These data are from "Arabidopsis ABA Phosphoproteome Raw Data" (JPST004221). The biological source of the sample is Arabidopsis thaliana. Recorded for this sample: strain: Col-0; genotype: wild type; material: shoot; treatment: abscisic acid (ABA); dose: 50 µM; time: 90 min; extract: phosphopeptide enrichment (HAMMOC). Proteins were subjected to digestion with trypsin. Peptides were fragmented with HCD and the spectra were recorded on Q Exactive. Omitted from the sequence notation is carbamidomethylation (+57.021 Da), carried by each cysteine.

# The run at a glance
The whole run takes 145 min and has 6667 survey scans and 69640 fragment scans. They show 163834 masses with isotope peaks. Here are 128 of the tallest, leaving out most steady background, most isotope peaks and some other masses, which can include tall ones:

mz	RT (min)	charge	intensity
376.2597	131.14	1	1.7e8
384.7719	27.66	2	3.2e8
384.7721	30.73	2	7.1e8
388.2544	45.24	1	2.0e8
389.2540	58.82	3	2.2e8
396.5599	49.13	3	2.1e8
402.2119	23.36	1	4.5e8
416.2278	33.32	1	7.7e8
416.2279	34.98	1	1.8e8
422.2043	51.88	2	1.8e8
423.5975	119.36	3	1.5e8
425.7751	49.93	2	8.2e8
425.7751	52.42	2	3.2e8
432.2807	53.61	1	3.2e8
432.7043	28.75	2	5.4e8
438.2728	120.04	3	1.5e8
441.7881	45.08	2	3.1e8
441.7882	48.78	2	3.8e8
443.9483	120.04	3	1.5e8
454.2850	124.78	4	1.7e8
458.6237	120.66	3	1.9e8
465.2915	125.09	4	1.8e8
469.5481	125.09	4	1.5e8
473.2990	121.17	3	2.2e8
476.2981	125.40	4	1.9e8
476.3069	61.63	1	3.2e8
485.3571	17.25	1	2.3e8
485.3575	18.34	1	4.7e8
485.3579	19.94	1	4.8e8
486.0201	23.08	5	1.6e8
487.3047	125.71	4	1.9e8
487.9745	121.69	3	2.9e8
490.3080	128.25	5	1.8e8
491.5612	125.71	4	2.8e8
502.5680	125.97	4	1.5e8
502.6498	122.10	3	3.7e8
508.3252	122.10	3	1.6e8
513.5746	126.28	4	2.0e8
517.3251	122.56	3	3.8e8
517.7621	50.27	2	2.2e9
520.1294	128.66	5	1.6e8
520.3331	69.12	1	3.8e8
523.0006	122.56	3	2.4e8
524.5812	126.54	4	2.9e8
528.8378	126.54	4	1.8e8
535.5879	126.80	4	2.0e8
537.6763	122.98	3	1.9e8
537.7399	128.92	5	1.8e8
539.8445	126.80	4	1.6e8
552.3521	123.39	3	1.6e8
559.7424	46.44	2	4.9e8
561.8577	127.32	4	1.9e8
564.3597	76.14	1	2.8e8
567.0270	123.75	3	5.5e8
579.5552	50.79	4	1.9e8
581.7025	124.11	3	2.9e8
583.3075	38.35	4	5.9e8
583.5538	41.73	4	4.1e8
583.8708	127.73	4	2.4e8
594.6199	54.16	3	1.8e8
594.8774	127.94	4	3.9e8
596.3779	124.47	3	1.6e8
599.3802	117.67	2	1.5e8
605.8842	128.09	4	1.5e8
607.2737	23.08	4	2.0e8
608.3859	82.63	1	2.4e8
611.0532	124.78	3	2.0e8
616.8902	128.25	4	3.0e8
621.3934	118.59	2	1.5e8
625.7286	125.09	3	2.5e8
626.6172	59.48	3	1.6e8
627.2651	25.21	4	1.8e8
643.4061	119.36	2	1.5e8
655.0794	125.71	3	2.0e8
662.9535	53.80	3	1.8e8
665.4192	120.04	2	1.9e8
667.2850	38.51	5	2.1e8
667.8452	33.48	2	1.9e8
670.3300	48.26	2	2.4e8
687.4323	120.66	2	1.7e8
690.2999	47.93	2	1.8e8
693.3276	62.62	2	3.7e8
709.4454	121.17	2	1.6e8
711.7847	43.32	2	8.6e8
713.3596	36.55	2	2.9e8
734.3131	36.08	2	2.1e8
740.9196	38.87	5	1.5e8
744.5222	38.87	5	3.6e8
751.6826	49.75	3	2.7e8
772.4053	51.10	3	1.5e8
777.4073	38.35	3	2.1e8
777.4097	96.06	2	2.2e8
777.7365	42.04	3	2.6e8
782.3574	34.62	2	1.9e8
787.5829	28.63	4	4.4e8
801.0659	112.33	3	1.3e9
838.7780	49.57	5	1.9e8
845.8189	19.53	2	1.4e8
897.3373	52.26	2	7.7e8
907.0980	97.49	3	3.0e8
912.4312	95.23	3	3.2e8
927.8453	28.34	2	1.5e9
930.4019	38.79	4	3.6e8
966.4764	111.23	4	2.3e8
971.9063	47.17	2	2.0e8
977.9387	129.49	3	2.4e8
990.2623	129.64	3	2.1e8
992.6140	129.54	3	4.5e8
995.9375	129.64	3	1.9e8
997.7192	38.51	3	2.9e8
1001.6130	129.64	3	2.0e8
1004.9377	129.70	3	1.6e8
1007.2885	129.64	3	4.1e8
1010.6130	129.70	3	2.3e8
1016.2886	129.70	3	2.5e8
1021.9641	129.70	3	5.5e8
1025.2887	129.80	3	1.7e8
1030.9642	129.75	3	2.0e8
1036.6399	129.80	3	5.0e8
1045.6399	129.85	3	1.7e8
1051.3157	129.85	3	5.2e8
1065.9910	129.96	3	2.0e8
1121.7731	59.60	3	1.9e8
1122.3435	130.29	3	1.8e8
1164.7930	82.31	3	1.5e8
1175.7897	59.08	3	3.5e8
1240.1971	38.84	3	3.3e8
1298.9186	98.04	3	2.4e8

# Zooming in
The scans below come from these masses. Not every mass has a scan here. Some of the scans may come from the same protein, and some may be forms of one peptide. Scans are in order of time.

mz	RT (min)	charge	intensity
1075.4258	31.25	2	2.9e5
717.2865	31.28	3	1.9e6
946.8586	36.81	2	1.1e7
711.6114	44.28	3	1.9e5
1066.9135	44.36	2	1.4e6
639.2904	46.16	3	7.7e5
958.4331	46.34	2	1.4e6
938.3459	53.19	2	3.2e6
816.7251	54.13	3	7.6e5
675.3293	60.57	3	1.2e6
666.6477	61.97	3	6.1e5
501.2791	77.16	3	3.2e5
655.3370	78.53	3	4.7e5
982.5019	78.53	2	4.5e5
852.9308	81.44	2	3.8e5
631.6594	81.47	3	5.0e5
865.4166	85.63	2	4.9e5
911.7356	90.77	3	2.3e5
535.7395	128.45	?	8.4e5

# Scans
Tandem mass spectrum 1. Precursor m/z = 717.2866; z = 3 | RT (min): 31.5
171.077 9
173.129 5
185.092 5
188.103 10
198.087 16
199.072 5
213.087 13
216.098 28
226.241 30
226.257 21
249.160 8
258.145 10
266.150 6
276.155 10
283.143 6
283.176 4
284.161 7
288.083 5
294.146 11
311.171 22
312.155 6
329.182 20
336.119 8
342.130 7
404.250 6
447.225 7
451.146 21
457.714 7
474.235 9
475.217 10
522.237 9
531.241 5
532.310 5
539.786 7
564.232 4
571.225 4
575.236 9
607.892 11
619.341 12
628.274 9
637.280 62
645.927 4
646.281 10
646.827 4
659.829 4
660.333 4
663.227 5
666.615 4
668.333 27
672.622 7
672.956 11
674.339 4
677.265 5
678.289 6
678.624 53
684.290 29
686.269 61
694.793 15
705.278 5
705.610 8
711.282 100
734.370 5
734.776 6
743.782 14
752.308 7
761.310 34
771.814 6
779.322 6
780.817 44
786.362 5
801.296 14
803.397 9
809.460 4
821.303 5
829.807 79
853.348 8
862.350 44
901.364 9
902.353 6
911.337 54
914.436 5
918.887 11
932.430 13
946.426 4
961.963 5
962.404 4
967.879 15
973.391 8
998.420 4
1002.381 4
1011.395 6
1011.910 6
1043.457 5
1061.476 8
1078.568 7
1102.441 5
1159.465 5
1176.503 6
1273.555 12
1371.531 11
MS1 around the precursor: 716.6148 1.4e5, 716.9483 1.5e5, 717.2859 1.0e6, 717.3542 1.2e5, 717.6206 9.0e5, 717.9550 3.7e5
Explained peaks:
- 185.09: int DP-CO
- 188.10: a2
- 198.09: b2-H2O
- 199.07: b2-NH3
- 213.09: int DP
- 216.10: b2
- 258.15: y2-H2O
- 276.16: y2
- 288.08: int GDD
- 311.17: b3-H2O
- 312.16: b3-NH3
- 329.18: b3
- 336.12: int YGD
- 342.13: int PDE
- 404.25: y3
- 451.15: int YGDD
- 474.24: b4-H2O
- 475.22: b4-NH3
- 531.24: y10-H3PO4++
- 532.31: y5
- 571.23: y10-H2O++
- 607.89: y16+++
- 619.34: y6
- 637.28: y12-H3PO4++
- 646.28: b6-H2O
- 677.27: y12-H2O++
- 686.27: y12++
- 694.79: y13-H3PO4++
- 711.28: precursor-H2O+++
- 734.37: y7
- 734.78: y13-H2O++
- 743.78: y13++
- 752.31: y14-H3PO4++
- 761.31: b7-H2O
- 779.32: b7
- 780.82: y15-H3PO4++
- 801.30: y14++
- 803.40: y8-H3PO4
- 829.81: y15++
- 862.35: y16-H3PO4++
- 901.36: y8
- 911.34: y16++
- 918.89: y17-H3PO4++
- 932.43: y9-H3PO4
- 962.40: y18-H3PO4++
- 967.88: y17++
- 973.39: b9-H2O
- 1002.38: b18++
- 1011.40: y18++
- 1061.48: y10-H3PO4
- 1102.44: b10-H2O
- 1176.50: y11-H3PO4
- 1273.56: y12-H3PO4
- 1371.53: y12
What it could be:
- QSIYGDDPDEES(ph)DSGAKEK [99%]

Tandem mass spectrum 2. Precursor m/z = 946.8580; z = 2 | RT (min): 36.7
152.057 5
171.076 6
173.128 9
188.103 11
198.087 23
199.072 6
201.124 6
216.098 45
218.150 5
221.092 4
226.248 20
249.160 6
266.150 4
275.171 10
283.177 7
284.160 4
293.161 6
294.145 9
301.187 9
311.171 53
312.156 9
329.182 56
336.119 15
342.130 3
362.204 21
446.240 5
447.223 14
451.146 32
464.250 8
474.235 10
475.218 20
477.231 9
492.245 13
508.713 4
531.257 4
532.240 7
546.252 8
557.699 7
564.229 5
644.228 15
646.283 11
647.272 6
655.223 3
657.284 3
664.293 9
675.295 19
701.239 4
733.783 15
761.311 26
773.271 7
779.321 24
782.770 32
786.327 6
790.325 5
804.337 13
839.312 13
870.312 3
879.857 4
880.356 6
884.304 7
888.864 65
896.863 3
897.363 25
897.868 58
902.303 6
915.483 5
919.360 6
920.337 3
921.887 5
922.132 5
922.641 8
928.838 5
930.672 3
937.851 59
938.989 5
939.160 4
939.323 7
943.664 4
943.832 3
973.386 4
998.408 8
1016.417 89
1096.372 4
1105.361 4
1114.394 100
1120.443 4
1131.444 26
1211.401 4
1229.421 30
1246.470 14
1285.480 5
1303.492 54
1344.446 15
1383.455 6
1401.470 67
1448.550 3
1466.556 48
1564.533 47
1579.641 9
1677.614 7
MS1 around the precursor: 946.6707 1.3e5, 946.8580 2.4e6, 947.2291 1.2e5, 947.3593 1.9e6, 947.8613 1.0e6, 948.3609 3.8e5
Relative to scan 1, the neutral mass is about 257.14 Da lighter. Shared peaks include that scan's b2, b3 and b7. Shifted by that mass: that scan's y5 to 275.17 (y3 here), y6 to 362.20 (y4 here), y7 to 477.23 (y5 here), y8 to 644.23 (y6 here), y12 to 1114.39 (y10 here).
Explained peaks:
- 188.10: a2
- 198.09: b2-H2O
- 199.07: b2-NH3
- 201.12: y2-NH3
- 216.10: b2
- 218.15: y2
- 221.09: int YG
- 275.17: y3
- 301.19: a3
- 311.17: b3-H2O
- 312.16: b3-NH3
- 329.18: b3
- 336.12: int YGD
- 342.13: int PDE
- 362.20: y4
- 451.15: int YGDD
- 464.25: a4
- 474.24: b4-H2O
- 475.22: b4-NH3
- 477.23: y5
- 492.25: b4
- 508.71: y10-H3PO4++
- 531.26: b5-H2O
- 532.24: b5-NH3
- 546.25: y6-H3PO4
- 557.70: y10++
- 644.23: y6
- 646.28: b6-H2O
- 647.27: b6-NH3
- 664.29: b6
- 675.30: y7-H3PO4
- 701.24: y13++
- 733.78: y14-H3PO4++
- 761.31: b7-H2O
- 773.27: y7
- 779.32: b7
- 782.77: y14++
- 790.33: y15-H3PO4++
- 804.34: y8-H3PO4
- 839.31: y15++
- 884.30: y8-H2O
- 897.87: precursor-H3PO4++
- 919.36: y9-H3PO4
- 937.85: precursor-H2O++
- 973.39: b9-H2O
- 1016.42: y10-H3PO4
- 1114.39: y10
- 1120.44: b10
- 1131.44: y11-H3PO4
- 1211.40: y11-H2O
- 1229.42: y11
- 1246.47: y12-H3PO4
- 1303.49: y13-H3PO4
- 1344.45: y12
- 1383.46: y13-H2O
- 1401.47: y13
- 1466.56: y14-H3PO4
- 1564.53: y14
- 1579.64: y15-H3PO4
- 1677.61: y15
What it could be:
- QSIYGDDPDEES(ph)DSGAK [99%]

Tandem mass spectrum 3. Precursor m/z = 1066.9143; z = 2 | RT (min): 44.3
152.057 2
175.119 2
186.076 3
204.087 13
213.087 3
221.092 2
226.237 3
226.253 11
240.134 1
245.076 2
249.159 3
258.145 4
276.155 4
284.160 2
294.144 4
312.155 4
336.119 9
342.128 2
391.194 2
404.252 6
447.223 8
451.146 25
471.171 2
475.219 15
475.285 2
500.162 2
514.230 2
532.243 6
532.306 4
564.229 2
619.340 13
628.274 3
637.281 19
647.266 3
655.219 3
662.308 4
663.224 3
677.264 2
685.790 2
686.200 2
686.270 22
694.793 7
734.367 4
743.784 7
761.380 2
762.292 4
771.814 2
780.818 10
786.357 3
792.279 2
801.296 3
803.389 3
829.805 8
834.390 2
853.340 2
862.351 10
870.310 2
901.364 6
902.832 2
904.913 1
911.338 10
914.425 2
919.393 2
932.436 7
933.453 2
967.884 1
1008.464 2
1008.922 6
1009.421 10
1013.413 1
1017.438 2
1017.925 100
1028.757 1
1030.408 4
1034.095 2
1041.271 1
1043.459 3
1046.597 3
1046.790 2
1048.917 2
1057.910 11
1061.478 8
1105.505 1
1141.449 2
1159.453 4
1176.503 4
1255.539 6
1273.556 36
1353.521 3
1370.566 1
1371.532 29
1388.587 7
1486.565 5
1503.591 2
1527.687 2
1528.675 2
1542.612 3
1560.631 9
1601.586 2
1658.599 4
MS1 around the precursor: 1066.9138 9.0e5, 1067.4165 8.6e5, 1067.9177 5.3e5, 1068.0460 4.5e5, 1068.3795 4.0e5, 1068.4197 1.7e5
Against scan 1, the neutral mass is about 17.02 Da lighter. Recurring here: that scan's y8, y12, y12++, y13++, y14++, y15++, y16++ and y17++. Moved by the same mass: scan 1's b3 to 312.16, b7 to 762.29.
Explained peaks:
- 213.09: int DP
- 221.09: int YG
- 245.08: int DE
- 258.15: y2-H2O
- 276.16: y2
- 284.16: a3
- 294.14: b3-H2O
- 312.16: b3
- 336.12: int YGD
- 342.13: int PDE
- 404.25: y3
- 447.22: a4
- 451.15: int YGDD
- 471.17: int PDEE
- 475.22: b4
- 475.29: y4
- 514.23: b5-H2O
- 532.24: b5
- 532.31: y5
- 619.34: y6
- 637.28: y12-H3PO4++
- 647.27: b6
- 677.26: y12-H2O++
- 686.27: y12++
- 694.79: y13-H3PO4++
- 734.37: y7
- 743.78: y13++
- 762.29: b7
- 780.82: y15-H3PO4++
- 801.30: y14++
- 803.39: y8-H3PO4
- 829.81: y15++
- 862.35: y16-H3PO4++
- 901.36: y8
- 902.83: y16-NH3++
- 911.34: y16++
- 932.44: y9-H3PO4
- 967.88: y17++
- 1017.93: precursor-H3PO4++
- 1030.41: y9
- 1057.91: precursor-H2O++
- 1061.48: y10-H3PO4
- 1141.45: y10-H2O
- 1159.45: y10
- 1176.50: y11-H3PO4
- 1273.56: y12-H3PO4
- 1353.52: y12-H2O
- 1371.53: y12
- 1388.59: y13-H3PO4
- 1486.57: y13
- 1503.59: y14-H3PO4
- 1560.63: y15-H3PO4
- 1601.59: y14
- 1658.60: y15
What it could be:
- (pyro)-QSIYGDDPDEES(ph)DSGAKEK [99%]

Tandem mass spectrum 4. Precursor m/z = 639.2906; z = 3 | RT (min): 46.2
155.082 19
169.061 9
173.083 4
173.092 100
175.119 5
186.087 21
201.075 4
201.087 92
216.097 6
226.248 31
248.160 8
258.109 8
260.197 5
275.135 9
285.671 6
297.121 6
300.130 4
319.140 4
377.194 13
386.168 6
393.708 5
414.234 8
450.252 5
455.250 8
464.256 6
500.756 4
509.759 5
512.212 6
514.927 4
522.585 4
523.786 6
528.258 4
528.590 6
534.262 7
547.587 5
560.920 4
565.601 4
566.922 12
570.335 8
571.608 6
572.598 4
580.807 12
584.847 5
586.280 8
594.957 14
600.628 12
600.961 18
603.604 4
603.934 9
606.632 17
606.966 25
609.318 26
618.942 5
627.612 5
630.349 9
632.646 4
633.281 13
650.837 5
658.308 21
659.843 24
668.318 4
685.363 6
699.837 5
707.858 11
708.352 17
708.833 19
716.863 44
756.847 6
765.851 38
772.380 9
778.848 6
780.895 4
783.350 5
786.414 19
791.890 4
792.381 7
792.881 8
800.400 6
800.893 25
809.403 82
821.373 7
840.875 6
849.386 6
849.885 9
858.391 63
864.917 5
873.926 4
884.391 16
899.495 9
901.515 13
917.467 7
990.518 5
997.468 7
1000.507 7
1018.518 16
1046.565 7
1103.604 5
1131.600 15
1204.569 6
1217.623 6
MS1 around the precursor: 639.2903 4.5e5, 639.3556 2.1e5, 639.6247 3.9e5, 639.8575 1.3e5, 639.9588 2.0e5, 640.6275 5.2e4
Explained peaks:
- 173.09: a2
- 186.09: int GQ
- 201.09: b2
- 216.10: int NT
- 248.16: y2
- 258.11: b3
- 285.67: y5-H3PO4++
- 300.13: int GQN
- 319.14: int GNF
- 386.17: b4
- 393.71: y7-H3PO4++
- 414.23: y4-H3PO4
- 450.25: y8-H3PO4++
- 512.21: y4
- 523.79: y9-H3PO4++
- 570.34: y5-H3PO4
- 572.60: y15+++
- 580.81: y10-H3PO4++
- 606.63: precursor-H3PO4+++
- 606.97: precursor-H3PO4+++ M+1
- 609.32: y11-H3PO4++
- 633.28: precursor-H2O+++
- 658.31: y11++
- 659.84: y12-H3PO4++
- 668.32: y5
- 685.36: y6-H3PO4
- 708.83: y12++
- 716.86: y13-H3PO4++
- 756.85: y13-H2O++
- 765.85: y13++
- 780.90: y14-H3PO4++
- 786.41: y7-H3PO4
- 809.40: y15-H3PO4++
- 821.37: y14-NH3++
- 849.39: y15-H2O++
- 849.89: y15-NH3++
- 858.39: y15++
- 873.93: y16-H3PO4++
- 884.39: y7
- 899.50: y8-H3PO4
- 997.47: y8
- 1046.57: y9-H3PO4
- 1217.62: y11-H3PO4
What it could be:
- AEGQNTGNFLTDRPS(ph)TK [70%]
- AEGQNTGNFLTDRPST(ph)K [20%]
- AEGQNTGNFITDRPS(ph)TK [10%]

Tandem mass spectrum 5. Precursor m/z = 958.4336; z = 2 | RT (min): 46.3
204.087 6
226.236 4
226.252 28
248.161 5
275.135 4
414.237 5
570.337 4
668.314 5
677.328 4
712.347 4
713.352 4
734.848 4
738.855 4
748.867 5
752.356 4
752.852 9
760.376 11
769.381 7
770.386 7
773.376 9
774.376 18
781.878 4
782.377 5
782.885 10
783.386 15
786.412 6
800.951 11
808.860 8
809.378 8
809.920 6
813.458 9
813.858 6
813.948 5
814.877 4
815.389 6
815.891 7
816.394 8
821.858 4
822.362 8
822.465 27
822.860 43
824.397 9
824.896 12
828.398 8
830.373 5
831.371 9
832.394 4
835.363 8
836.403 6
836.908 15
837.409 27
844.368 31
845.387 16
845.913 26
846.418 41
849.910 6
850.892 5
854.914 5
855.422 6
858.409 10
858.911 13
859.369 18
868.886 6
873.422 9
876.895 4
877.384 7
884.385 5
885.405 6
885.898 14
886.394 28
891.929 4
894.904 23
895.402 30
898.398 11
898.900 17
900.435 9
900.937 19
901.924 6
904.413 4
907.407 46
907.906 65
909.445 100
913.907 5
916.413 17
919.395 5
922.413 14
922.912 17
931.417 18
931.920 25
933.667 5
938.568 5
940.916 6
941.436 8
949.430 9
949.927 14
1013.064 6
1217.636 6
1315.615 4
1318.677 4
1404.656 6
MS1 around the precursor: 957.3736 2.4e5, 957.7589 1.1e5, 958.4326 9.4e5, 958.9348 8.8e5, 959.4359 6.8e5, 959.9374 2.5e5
Explained peaks:
- 248.16: y2
- 414.24: y4-H3PO4
- 570.34: y5-H3PO4
- 668.31: y5
- 786.41: y7-H3PO4
- 884.39: y7
- 909.45: precursor-H3PO4++
- 913.91: y16-H2O++
- 919.40: b9
- 922.91: y16++
- 949.43: precursor-H2O++
- 949.93: precursor-NH3++
- 1217.64: y11-H3PO4
- 1315.62: y11
- 1318.68: y12-H3PO4
- 1404.66: b13
What it could be:
- AEGQNTGNFLTDRPS(ph)TK [75%]
- AEGQNTGNFITDRPS(ph)TK [15%]
- AEGQNTGNFLTDRPST(ph)K [10%]

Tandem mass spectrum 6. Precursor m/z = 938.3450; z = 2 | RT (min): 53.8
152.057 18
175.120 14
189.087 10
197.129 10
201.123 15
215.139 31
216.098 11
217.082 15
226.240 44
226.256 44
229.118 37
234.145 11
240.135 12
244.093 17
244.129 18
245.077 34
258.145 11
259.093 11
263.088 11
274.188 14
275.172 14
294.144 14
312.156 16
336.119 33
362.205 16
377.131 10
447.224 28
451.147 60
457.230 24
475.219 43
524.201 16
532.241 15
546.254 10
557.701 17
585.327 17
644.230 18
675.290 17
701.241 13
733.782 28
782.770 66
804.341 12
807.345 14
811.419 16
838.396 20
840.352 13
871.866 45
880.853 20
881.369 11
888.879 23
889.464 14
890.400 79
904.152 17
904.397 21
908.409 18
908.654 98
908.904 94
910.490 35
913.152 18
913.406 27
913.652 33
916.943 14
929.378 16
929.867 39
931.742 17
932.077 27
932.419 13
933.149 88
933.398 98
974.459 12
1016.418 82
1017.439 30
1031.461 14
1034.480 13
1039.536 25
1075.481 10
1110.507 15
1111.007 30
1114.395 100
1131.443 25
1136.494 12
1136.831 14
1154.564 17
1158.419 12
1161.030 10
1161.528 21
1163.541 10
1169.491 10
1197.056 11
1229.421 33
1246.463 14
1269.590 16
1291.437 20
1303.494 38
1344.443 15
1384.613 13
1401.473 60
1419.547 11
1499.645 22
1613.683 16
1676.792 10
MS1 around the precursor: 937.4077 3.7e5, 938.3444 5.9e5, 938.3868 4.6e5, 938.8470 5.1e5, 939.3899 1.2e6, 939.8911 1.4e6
Compared with scan 2, the neutral mass is about 17.03 Da lighter. Shared peaks include scan 2's y6, y10, y10++, y11, y12, y13, y13++ and y14++. Moved by the same mass: that scan's b3 to 312.16, b4 to 475.22.
Explained peaks:
- 201.12: y2-NH3
- 216.10: int SGA
- 258.15: y3-NH3
- 275.17: y3
- 294.14: b3-H2O
- 312.16: b3
- 336.12: int YGD
- 362.21: y4
- 447.22: a4
- 451.15: int YGDD
- 475.22: b4
- 532.24: b5
- 546.25: y6-H3PO4
- 557.70: y10++
- 644.23: y6
- 675.29: y7-H3PO4
- 701.24: y13++
- 733.78: y14-H3PO4++
- 782.77: y14++
- 804.34: y8-H3PO4
- 1016.42: y10-H3PO4
- 1114.40: y10
- 1131.44: y11-H3PO4
- 1229.42: y11
- 1246.46: y12-H3PO4
- 1303.49: y13-H3PO4
- 1344.44: y12
- 1401.47: y13
What it could be:
- (pyro)-QSIYGDDPDEES(ph)DSGAK [98%]

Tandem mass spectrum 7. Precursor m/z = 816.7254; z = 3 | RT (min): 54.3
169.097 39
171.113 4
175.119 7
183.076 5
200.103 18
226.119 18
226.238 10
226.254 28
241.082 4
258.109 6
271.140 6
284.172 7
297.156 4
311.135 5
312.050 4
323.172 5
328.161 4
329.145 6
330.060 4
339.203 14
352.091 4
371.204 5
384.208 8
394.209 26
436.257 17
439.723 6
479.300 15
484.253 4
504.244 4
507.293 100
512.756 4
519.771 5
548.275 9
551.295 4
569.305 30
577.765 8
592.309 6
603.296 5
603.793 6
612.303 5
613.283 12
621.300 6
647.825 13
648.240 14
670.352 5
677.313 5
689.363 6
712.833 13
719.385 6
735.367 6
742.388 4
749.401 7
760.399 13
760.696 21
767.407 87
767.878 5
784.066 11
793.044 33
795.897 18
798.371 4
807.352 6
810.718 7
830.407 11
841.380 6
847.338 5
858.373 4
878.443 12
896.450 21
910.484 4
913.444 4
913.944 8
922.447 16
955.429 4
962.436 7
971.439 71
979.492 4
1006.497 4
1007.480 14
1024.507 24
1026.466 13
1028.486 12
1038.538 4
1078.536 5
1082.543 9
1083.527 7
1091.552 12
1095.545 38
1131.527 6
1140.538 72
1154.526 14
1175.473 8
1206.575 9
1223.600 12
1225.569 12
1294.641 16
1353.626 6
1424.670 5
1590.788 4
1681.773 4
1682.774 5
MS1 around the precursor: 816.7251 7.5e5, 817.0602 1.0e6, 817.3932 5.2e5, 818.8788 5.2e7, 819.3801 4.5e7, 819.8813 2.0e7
Explained peaks:
- 169.10: b2
- 200.10: int AQ
- 226.12: int PQ
- 258.11: int QE
- 271.14: int AQA
- 284.17: y2
- 297.16: int PAQ
- 311.14: int AQE-H2O
- 323.17: int PPQ
- 328.16: int QAQ
- 329.15: int AQE
- 339.20: int PQI
- 352.09: int PSS(ph)
- 371.20: y3
- 384.21: y7++
- 394.21: b4
- 436.26: int PPQI
- 439.72: y8-H2O++
- 479.30: a5
- 504.24: y9-NH3++
- 507.29: b5
- 512.76: y9++
- 548.28: y10++
- 551.30: y5-H2O
- 569.31: y5
- 603.30: y11-H2O++
- 603.79: y11-NH3++
- 612.30: y11++
- 621.30: int PTPTSH
- 647.83: y12++
- 648.24: int PSS(ph)PAQ
- 670.35: y6
- 749.40: y7-H2O
- 760.40: b8-H3PO4
- 760.70: y21+++
- 767.41: y7
- 784.07: precursor-H3PO4+++
- 793.04: y22+++
- 795.90: y15++
- 810.72: precursor-H2O+++
- 830.41: y16-H3PO4++
- 858.37: b8
- 878.44: y8-H2O
- 896.45: y8
- 922.45: y18-H3PO4++
- 955.43: b9
- 962.44: y18-H2O++
- 971.44: y18++
- 1006.50: y9-H2O
- 1007.48: y9-NH3
- 1024.51: y9
- 1026.47: b10
- 1091.55: y21-H3PO4++
- 1095.55: y10
- 1131.53: y21-H2O++
- 1140.54: y21++
- 1154.53: b11
- 1206.58: y11-NH3
- 1223.60: y11
- 1225.57: b12
- 1294.64: y12
- 1353.63: b13
- 1424.67: b14
- 1590.79: y15
- 1681.77: b16
- 1682.77: b16 M+1
What it could be:
- APPQIPSS(ph)PAQAQAQEPTPTSHK [95%]

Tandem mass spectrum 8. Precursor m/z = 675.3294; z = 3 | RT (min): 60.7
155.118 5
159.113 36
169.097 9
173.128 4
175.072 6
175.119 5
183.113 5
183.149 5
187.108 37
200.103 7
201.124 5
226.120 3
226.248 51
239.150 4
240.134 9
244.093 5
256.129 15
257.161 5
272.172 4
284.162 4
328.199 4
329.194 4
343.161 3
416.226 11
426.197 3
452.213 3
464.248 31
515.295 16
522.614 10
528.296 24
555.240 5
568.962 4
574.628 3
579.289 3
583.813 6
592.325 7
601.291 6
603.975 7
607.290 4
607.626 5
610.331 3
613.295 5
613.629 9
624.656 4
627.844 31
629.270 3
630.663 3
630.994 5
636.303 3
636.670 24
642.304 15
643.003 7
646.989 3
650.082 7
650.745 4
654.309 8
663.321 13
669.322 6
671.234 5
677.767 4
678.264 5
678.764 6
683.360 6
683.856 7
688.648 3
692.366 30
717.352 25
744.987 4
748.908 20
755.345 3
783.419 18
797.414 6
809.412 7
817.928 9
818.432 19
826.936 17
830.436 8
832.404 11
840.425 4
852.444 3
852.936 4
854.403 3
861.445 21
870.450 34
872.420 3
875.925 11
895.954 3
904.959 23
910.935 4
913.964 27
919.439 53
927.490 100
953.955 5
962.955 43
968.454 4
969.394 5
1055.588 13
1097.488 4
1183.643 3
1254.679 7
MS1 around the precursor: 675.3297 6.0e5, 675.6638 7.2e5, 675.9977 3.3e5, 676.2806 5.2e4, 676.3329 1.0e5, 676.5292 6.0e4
Explained peaks:
- 159.11: a2
- 169.10: b2-H2O
- 173.13: int LS-CO
- 175.07: int SS
- 175.12: y1
- 183.11: int LS-H2O
- 187.11: b2
- 200.10: y4-NH3++
- 201.12: int LS
- 256.13: b3-H2O
- 257.16: int QK
- 272.17: y2
- 328.20: int AQK
- 329.19: y3
- 343.16: b4-H2O
- 416.23: y4
- 464.25: y9++
- 515.30: y5
- 528.30: y10++
- 583.81: y11-NH3++
- 592.33: y11++
- 613.30: y6-NH3
- 627.84: y12++
- 642.30: y18+++
- 669.32: precursor-H2O+++
- 683.36: y13-H2O++
- 683.86: y13-NH3++
- 692.37: y13++
- 717.35: y7
- 748.91: y14++
- 755.35: b14++
- 783.42: y15-H3PO4++
- 826.94: y16-H3PO4++
- 830.44: y8
- 832.40: y15++
- 870.45: y17-H3PO4++
- 875.93: y16++
- 913.96: y18-H3PO4++
- 919.44: y17++
- 927.49: y9
- 953.96: y18-H2O++
- 962.96: y18++
- 969.39: b9
- 1055.59: y10
- 1097.49: b10
- 1183.64: y11
- 1254.68: y12
What it could be:
- VSSSS(ph)LEAQKPLSDVSGPR [90%]

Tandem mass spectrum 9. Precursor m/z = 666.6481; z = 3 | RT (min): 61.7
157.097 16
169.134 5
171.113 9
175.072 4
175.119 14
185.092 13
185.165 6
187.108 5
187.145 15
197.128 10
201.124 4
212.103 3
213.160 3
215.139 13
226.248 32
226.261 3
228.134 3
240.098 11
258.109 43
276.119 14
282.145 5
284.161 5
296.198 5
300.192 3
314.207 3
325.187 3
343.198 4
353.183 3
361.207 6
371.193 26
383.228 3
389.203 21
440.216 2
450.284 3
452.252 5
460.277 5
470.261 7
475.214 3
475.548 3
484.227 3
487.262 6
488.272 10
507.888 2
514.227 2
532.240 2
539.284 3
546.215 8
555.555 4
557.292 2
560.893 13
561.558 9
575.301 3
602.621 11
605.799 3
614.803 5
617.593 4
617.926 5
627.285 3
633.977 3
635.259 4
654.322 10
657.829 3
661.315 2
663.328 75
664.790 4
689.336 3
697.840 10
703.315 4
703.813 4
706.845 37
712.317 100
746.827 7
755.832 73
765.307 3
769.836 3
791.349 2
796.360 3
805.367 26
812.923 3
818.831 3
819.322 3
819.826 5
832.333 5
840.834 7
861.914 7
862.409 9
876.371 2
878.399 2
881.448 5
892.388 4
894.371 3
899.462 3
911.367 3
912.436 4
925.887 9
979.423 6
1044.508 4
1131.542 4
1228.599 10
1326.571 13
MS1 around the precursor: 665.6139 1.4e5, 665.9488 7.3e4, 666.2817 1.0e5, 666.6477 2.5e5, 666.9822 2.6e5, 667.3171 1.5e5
Explained peaks:
- 157.10: int SP-CO
- 175.07: b2
- 175.12: y1
- 185.09: int SP
- 185.17: int LV-CO
- 187.11: int VS
- 187.15: int TL-CO
- 197.13: int TL-H2O
- 213.16: int LV
- 215.14: int TL
- 258.11: b3-H2O
- 276.12: b3
- 282.15: int SPP
- 284.16: int VSP
- 296.20: int TLV-H2O
- 300.19: int LVS
- 314.21: int TLV
- 361.21: a4
- 371.19: b4-H2O
- 389.20: b4
- 450.28: y3
- 460.28: a5
- 470.26: b5-H2O
- 488.27: b5
- 532.24: int PPSYS
- 557.29: b6-H2O
- 575.30: b6
- 614.80: y11-H3PO4++
- 663.33: y12-H3PO4++
- 703.32: y12-H2O++
- 703.81: y12-NH3++
- 706.85: y13-H3PO4++
- 712.32: y12++
- 746.83: y13-H2O++
- 755.83: y13++
- 791.35: y6
- 796.36: y14-H2O++
- 805.37: y14++
- 812.92: y15-H3PO4++
- 861.91: y15++
- 862.41: y15++ M+1
- 881.45: y8-H3PO4
- 892.39: y7
- 912.44: y16++
- 979.42: y8
- 1044.51: y9-H3PO4
- 1131.54: y10-H3PO4
- 1228.60: y11-H3PO4
- 1326.57: y11
What it could be:
- SSTLVSPPSYSTSSS(ph)FKR [40%]
- SSTLVSPPSYSTS(ph)SSFKR [25%]
- SSTLVSPPSYSTSS(ph)SFKR [25%]
The site of the modification is ambiguous.

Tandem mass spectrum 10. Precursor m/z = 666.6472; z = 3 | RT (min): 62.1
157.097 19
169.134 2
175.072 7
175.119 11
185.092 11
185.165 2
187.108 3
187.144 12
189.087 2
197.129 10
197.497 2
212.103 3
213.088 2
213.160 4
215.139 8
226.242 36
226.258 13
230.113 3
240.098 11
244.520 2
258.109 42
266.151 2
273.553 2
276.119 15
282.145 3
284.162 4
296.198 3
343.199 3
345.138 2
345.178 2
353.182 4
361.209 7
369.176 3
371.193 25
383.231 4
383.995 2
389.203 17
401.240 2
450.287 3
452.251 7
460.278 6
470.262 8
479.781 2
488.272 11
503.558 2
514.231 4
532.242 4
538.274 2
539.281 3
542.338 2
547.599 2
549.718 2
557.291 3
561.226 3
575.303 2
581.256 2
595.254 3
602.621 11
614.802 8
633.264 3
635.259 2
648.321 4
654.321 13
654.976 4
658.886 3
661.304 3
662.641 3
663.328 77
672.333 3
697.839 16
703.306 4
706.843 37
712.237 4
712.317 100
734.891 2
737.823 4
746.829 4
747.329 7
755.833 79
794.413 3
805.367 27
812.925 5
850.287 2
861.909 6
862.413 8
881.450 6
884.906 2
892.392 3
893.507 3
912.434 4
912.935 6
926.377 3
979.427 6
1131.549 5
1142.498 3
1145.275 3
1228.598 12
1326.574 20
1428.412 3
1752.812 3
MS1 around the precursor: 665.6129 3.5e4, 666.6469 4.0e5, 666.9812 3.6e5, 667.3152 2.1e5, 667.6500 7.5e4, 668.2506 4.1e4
Explained peaks:
- 157.10: int SP-CO
- 175.07: b2
- 175.12: y1
- 185.09: int SP
- 185.17: int LV-CO
- 187.11: int VS
- 187.14: int TL-CO
- 189.09: int ST
- 197.13: int TL-H2O
- 213.16: int LV
- 215.14: int TL
- 258.11: b3-H2O
- 266.15: int VSP-H2O
- 276.12: b3
- 282.15: int SPP
- 284.16: int VSP
- 361.21: a4
- 369.18: int SPPS
- 371.19: b4-H2O
- 389.20: b4
- 401.24: int STLV
- 450.29: y3
- 460.28: a5
- 470.26: b5-H2O
- 488.27: b5
- 532.24: int PPSYS
- 557.29: b6-H2O
- 575.30: b6
- 614.80: y11-H3PO4++
- 663.33: y12-H3PO4++
- 703.31: y12-H2O++
- 706.84: y13-H3PO4++
- 712.32: y12++
- 746.83: y13-H2O++
- 747.33: y13-H2O++ M+1
- 755.83: y13++
- 794.41: y7-H3PO4
- 805.37: y14++
- 812.93: y15-H3PO4++
- 861.91: y15++
- 862.41: y15++ M+1
- 881.45: y8-H3PO4
- 892.39: y7
- 912.43: y16++
- 912.94: y16++ M+1
- 979.43: y8
- 1131.55: y10-H3PO4
- 1142.50: y9
- 1228.60: y11-H3PO4
- 1326.57: y11
What it could be:
- SSTLVSPPSYSTSSS(ph)FKR [35%]
- SSTLVSPPSYSTS(ph)SSFKR [25%]
- SSTLVSPPSYSTSS(ph)SFKR [25%]
- SSTLVSPPSYST(ph)SSSFKR [10%]
The site of the modification is ambiguous.

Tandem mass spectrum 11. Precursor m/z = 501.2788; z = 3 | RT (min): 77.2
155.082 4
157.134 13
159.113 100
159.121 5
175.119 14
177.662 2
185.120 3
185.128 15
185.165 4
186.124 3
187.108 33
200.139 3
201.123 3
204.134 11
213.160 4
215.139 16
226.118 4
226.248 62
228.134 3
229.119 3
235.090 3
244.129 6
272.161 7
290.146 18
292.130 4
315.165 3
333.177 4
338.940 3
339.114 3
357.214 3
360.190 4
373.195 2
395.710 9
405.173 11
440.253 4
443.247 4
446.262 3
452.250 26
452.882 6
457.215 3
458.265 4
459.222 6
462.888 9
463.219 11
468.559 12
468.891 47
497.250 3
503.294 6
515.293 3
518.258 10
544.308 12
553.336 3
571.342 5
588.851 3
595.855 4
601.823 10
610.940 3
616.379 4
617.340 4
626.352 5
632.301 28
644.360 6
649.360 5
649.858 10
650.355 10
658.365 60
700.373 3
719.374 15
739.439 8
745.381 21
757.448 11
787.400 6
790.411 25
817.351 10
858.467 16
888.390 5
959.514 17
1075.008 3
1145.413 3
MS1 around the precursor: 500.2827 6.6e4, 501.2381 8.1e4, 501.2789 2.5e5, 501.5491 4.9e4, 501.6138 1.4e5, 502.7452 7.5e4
Explained peaks:
- 159.11: a2
- 175.12: y1
- 185.17: int VL-CO
- 187.11: b2
- 200.14: int IN-CO
- 201.12: int LD-CO
- 213.16: int VL
- 215.14: int TI
- 228.13: int IN
- 229.12: int LD
- 244.13: int DK
- 272.16: b5++
- 290.15: y2
- 357.21: int LDK
- 373.20: y6++
- 405.17: y3
- 518.26: y4
- 544.31: y9++
- 601.82: y10++
- 626.35: b6-H2O
- 632.30: y5
- 644.36: b6
- 649.36: y11-H2O++
- 649.86: y11-NH3++
- 650.36: y11-NH3++ M+1
- 658.37: y11++
- 739.44: b7-H2O
- 745.38: y6
- 757.45: b7
- 858.47: y7
- 959.51: y8
What it could be:
- SVLDKTIINLDDR [99%]

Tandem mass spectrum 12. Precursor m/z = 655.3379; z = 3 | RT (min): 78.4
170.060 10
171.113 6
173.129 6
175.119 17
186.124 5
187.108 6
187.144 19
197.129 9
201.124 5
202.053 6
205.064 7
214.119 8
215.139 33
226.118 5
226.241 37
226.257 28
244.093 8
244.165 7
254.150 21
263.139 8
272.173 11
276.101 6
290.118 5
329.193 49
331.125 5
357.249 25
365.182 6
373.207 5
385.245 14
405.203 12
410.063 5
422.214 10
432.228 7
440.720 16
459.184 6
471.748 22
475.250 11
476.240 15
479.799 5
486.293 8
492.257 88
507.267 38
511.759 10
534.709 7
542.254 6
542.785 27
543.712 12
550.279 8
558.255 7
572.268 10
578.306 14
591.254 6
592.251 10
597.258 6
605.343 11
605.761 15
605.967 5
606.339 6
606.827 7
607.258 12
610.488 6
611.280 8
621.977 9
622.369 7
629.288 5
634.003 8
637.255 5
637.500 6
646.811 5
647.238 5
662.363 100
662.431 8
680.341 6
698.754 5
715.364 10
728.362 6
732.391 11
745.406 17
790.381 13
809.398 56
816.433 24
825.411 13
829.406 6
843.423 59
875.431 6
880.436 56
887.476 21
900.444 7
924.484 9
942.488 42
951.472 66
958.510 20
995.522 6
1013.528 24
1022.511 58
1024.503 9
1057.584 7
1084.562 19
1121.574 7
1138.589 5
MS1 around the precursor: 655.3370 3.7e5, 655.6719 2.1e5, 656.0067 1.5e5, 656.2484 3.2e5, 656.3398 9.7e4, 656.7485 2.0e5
Explained peaks:
- 171.11: int GI
- 175.12: y1
- 187.14: a2
- 197.13: b2-H2O
- 205.06: int M(ox)G
- 214.12: int AAA
- 215.14: b2
- 244.09: int DQ
- 244.17: a3
- 254.15: b3-H2O
- 272.17: y2
- 276.10: int AM(ox)G
- 290.12: int AAM(ox)
- 329.19: y3
- 331.13: int TGGD
- 357.25: a4
- 373.21: int TGIT
- 385.25: b4
- 405.20: y7++
- 440.72: y8++
- 476.24: y9++
- 486.29: b5
- 492.26: y4
- 511.76: y10++
- 605.34: y5
- 634.00: precursor-CH4SO+++
- 662.36: y6
- 715.36: b8
- 790.38: y16++
- 809.40: y7
- 816.43: y8-CH4SO
- 825.41: b9-H2O
- 843.42: b9
- 875.43: y18++
- 880.44: y8
- 887.48: y9-CH4SO
- 924.48: b10-H2O
- 942.49: b10
- 951.47: y9
- 958.51: y10-CH4SO
- 995.52: b11-H2O
- 1013.53: b11
- 1022.51: y10
- 1057.58: y11-CH4SO
- 1084.56: b12
- 1121.57: y11
What it could be:
- LTGITGGDQVAAAM(ox)GIYGPR [99%]

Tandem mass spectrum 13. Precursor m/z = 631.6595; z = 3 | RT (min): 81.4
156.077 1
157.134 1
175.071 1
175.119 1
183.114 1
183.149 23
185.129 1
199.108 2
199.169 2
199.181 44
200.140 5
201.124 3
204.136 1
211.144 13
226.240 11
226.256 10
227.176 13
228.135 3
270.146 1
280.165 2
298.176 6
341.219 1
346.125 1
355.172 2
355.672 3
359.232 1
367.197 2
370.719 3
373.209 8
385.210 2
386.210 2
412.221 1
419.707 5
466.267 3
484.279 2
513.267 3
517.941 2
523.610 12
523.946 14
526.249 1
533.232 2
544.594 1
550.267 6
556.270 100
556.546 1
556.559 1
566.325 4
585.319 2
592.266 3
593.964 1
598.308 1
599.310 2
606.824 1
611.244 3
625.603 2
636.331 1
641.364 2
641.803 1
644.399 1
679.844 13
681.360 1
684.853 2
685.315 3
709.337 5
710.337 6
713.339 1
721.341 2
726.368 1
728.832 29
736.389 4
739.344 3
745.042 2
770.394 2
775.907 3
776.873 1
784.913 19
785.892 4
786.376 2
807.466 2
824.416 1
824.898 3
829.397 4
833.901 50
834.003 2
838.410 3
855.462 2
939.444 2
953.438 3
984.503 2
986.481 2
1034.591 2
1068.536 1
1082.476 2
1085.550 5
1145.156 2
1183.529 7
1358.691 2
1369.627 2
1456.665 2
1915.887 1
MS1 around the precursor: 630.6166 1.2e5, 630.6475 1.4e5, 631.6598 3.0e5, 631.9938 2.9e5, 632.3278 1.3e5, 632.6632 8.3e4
Explained peaks:
- 175.07: int SS
- 183.11: int LS-H2O
- 183.15: int IP-CO
- 199.18: a2
- 200.14: int KA
- 201.12: int LS
- 211.14: int IP
- 227.18: b2
- 280.17: int PLS-H2O
- 298.18: int PLS
- 346.13: int TED
- 370.72: y7-H3PO4++
- 373.21: y3
- 385.21: int PLSS
- 419.71: y7++
- 484.28: int PLSSV
- 513.27: y5-H3PO4
- 533.23: y9-NH3++
- 556.27: y15+++
- 592.27: y10++
- 593.96: y16+++
- 611.24: y5
- 636.33: y12-H3PO4++
- 641.36: y6-H3PO4
- 641.80: y11++
- 679.84: y13-H3PO4++
- 685.32: y12++
- 728.83: y13++
- 736.39: y14-H3PO4++
- 739.34: y6
- 784.91: y15-H3PO4++
- 824.90: y15-H2O++
- 833.90: y15++
- 838.41: y7
- 855.46: y8-H3PO4
- 953.44: y8
- 984.50: y9-H3PO4
- 1082.48: y9
- 1085.55: y10-H3PO4
- 1183.53: y10
- 1358.69: y13-H3PO4
- 1369.63: y12
- 1456.67: y13
What it could be:
- LIPLSSVTEDVKAS(ph)PEK [99%]

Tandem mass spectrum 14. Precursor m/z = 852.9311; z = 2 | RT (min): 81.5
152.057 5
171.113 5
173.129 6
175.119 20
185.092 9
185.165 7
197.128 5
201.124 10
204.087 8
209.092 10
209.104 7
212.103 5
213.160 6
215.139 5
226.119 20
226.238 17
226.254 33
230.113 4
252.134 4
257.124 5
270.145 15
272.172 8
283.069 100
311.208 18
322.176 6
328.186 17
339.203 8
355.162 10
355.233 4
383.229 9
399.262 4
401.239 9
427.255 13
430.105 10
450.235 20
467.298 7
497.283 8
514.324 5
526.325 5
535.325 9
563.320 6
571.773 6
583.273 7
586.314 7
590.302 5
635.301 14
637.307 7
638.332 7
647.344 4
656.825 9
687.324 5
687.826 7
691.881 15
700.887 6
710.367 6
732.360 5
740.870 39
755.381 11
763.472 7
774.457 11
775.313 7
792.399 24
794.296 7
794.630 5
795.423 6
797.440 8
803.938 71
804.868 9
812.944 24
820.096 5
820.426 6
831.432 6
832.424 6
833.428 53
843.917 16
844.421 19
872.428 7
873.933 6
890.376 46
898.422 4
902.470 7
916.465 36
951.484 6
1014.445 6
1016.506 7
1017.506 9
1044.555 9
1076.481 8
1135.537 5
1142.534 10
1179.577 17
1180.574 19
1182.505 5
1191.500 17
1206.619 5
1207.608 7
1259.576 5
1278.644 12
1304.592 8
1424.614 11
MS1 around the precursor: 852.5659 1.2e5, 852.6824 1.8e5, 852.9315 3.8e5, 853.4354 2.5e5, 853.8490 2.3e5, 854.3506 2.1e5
Explained peaks:
- 175.12: y1
- 197.13: a2
- 226.12: int PAG
- 322.18: b3
- 339.20: int IPAG
- 450.24: b5
- 467.30: int PAGIK
- 535.33: a6
- 563.32: b6
- 571.77: y9++
- 637.31: y5
- 656.83: y11++
- 691.88: y13-H3PO4++
- 732.36: y13-NH3++
- 740.87: y13++
- 774.46: b8-H3PO4
- 803.94: precursor-H3PO4++
- 833.43: y7
- 843.92: precursor-H2O++
- 844.42: precursor-NH3++
- 872.43: b8
- 916.47: y8-H3PO4
- 1014.45: y8
- 1044.56: y9-H3PO4
- 1142.53: y9
What it could be:
- (pyro)-QIPAGIKT(ph)PVNNYAR [99%]
Another precursor seems to contribute: VLDVVYNASNNELVR/2 at m/z 852.95, with b2 213.16, b3 328.19, b4 427.26, b5 526.33, y7 831.43, y8 902.47, y10 1179.58, y11 1278.64

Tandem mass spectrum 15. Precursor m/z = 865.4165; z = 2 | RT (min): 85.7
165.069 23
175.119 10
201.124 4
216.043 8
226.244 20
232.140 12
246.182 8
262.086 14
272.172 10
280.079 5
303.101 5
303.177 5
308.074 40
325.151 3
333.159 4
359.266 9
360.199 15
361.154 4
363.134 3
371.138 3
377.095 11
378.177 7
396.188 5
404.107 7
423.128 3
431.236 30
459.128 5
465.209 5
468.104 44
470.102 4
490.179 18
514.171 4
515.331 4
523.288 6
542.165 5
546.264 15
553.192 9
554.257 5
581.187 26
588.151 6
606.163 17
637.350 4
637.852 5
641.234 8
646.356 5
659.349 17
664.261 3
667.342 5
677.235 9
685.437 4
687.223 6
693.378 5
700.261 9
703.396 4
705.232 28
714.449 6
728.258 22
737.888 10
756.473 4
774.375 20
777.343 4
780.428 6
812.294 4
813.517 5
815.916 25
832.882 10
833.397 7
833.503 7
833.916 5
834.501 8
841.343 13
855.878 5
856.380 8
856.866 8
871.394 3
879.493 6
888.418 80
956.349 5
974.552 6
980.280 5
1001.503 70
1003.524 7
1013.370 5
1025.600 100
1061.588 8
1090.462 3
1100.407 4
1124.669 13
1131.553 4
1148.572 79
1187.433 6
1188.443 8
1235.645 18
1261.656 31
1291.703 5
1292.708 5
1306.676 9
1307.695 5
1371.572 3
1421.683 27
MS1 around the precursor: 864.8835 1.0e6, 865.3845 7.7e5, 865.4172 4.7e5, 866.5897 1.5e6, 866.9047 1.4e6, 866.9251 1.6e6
Explained peaks:
- 246.18: y2
- 359.27: y3
- 361.15: b4-H3PO4
- 459.13: b4
- 542.17: b5-CH4SO
- 588.15: b5-H2O
- 606.16: b5
- 641.23: b6-CH4SO
- 677.24: a6
- 687.22: b6-H2O
- 693.38: y13++
- 705.23: b6
- 714.45: y6
- 813.52: y7
- 1025.60: y9
- 1124.67: y10
- 1371.57: b12
What it could be:
- YT(ph)GGM(ox)VPDVNQIIVK [70%]
- Y(ph)TGGM(ox)VPDVNQIIVK [30%]
The site of the modification is ambiguous.
Another precursor seems to contribute: M(ox)CCLFINDLDAGAGR/2 at m/z 864.88, with y1 175.12, y2 232.14, y3 303.18, b2 308.07, y4 360.20, y5 431.24, b3 468.10, y6 546.26, b4 581.19, y7 659.35, b5 728.26, y8 774.38, b6 841.34, y9 888.42, y10 1001.50, y11 1148.57, y12 1261.66, y13 1421.68

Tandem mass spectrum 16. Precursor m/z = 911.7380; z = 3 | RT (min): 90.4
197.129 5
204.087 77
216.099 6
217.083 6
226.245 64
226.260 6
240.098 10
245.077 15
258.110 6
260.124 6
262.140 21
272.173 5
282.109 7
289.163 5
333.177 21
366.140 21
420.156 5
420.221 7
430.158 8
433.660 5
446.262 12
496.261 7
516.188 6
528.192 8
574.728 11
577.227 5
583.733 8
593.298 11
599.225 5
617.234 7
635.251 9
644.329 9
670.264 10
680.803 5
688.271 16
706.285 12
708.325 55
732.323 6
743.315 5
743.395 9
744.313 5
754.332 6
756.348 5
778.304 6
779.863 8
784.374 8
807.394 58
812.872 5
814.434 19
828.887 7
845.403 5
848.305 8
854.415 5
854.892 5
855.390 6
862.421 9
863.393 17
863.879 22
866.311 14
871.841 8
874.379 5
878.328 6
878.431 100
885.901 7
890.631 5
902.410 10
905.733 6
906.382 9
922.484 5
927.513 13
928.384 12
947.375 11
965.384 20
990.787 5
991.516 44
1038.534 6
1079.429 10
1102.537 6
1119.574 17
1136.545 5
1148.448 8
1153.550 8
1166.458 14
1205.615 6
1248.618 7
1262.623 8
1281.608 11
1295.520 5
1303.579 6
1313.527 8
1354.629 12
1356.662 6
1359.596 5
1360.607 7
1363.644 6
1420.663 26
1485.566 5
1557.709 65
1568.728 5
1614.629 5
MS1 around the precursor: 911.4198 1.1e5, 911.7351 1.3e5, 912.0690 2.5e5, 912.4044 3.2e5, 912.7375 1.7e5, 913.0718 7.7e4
Explained peaks:
- 216.10: int GGT
- 217.08: int DE-CO
- 240.10: int EQ-H2O
- 245.08: int DE
- 258.11: int EQ
- 260.12: b3
- 262.14: y2
- 333.18: y3
- 420.16: b4
- 430.16: int GDEQ
- 446.26: y4
- 496.26: y9++
- 516.19: b6-H2O
- 593.30: y5
- 617.23: b7-H2O
- 635.25: b7
- 644.33: y6-CH4SO
- 688.27: b8-H2O
- 706.29: b8
- 708.33: y6
- 743.40: y7-CH4SO
- 784.37: y14++
- 807.39: y7
- 814.43: y8-CH4SO
- 848.31: b9-H2O
- 866.31: b9
- 878.43: y8
- 905.73: precursor-H2O+++
- 927.51: y9-CH4SO
- 947.38: b10-H2O
- 965.38: b10
- 991.52: y9
- 1079.43: b11
- 1119.57: y10
- 1148.45: b12-H2O
- 1166.46: b12
- 1248.62: y11
- 1295.52: b13-H2O
- 1313.53: b13
- 1356.66: y13-CH4SO
- 1363.64: y12
- 1420.66: y13
- 1485.57: b15
- 1614.63: b16
What it could be:
- TASCGGTACVNSFGDEQLAVDM(ox)LADK [90%]

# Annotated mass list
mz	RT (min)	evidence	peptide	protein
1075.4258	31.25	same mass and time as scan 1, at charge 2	QSIYGDDPDEES(ph)DSGAKEK	KU70
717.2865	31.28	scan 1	QSIYGDDPDEES(ph)DSGAKEK	KU70
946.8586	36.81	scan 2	QSIYGDDPDEES(ph)DSGAK	KU70
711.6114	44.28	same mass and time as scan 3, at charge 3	(pyro)-QSIYGDDPDEES(ph)DSGAKEK	KU70
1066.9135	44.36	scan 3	(pyro)-QSIYGDDPDEES(ph)DSGAKEK	KU70
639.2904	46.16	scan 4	AEGQNTGNFLTDRPS(ph)TK (site uncertain)	SPR1 (or a close relative)
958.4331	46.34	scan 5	AEGQNTGNFLTDRPS(ph)TK (site uncertain)	SPR1 (or a close relative)
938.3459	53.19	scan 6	(pyro)-QSIYGDDPDEES(ph)DSGAK	KU70
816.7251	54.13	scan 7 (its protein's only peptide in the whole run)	APPQIPSS(ph)PAQAQAQEPTPTSHK	hypothetical protein (A0A7G2EDV5) (rests on one peptide)
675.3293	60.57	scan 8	VSSSS(ph)LEAQKPLSDVSGPR	-
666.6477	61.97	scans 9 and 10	SSTLVSPPSYSTSSS(ph)FKR (site uncertain)	At3g55800
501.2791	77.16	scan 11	SVLDKTIINLDDR	At3g55800
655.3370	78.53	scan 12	LTGITGGDQVAAAM(ox)GIYGPR	At3g55800
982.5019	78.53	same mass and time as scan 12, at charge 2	LTGITGGDQVAAAM(ox)GIYGPR	At3g55800
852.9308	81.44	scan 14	(pyro)-QIPAGIKT(ph)PVNNYAR	SPR1
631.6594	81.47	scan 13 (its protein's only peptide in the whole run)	LIPLSSVTEDVKAS(ph)PEK	Uncharacterized protein (A0A178UJ04) (rests on one peptide)
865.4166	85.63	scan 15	YT(ph)GGM(ox)VPDVNQIIVK (site uncertain)	At3g55800
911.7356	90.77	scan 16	TASCGGTACVNSFGDEQLAVDM(ox)LADK	At3g55800
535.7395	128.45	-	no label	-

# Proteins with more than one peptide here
- Scans 1, 2, 3 and 6: 2 peptides of ATP-dependent DNA helicase 2 subunit KU70 (KU70, Q9FQ08). These scans cover residues 542-560 of its 621 residues.
- Scans 4, 5 and 14: 2 peptides of Protein SPIRAL1 (SPR1, Q9SJW3). These scans cover residues 69-100 of its 119 residues. 1 of the peptides could also come from a close relative.
- Scans 9, 10, 11, 12, 15 and 16: 5 peptides of Sedoheptulose-1,7-bisphosphatase, chloroplastic (At3g55800, P46283). These scans cover residues 22-39, 113-138, 203-222, 291-305 and 348-360 of its 393 residues.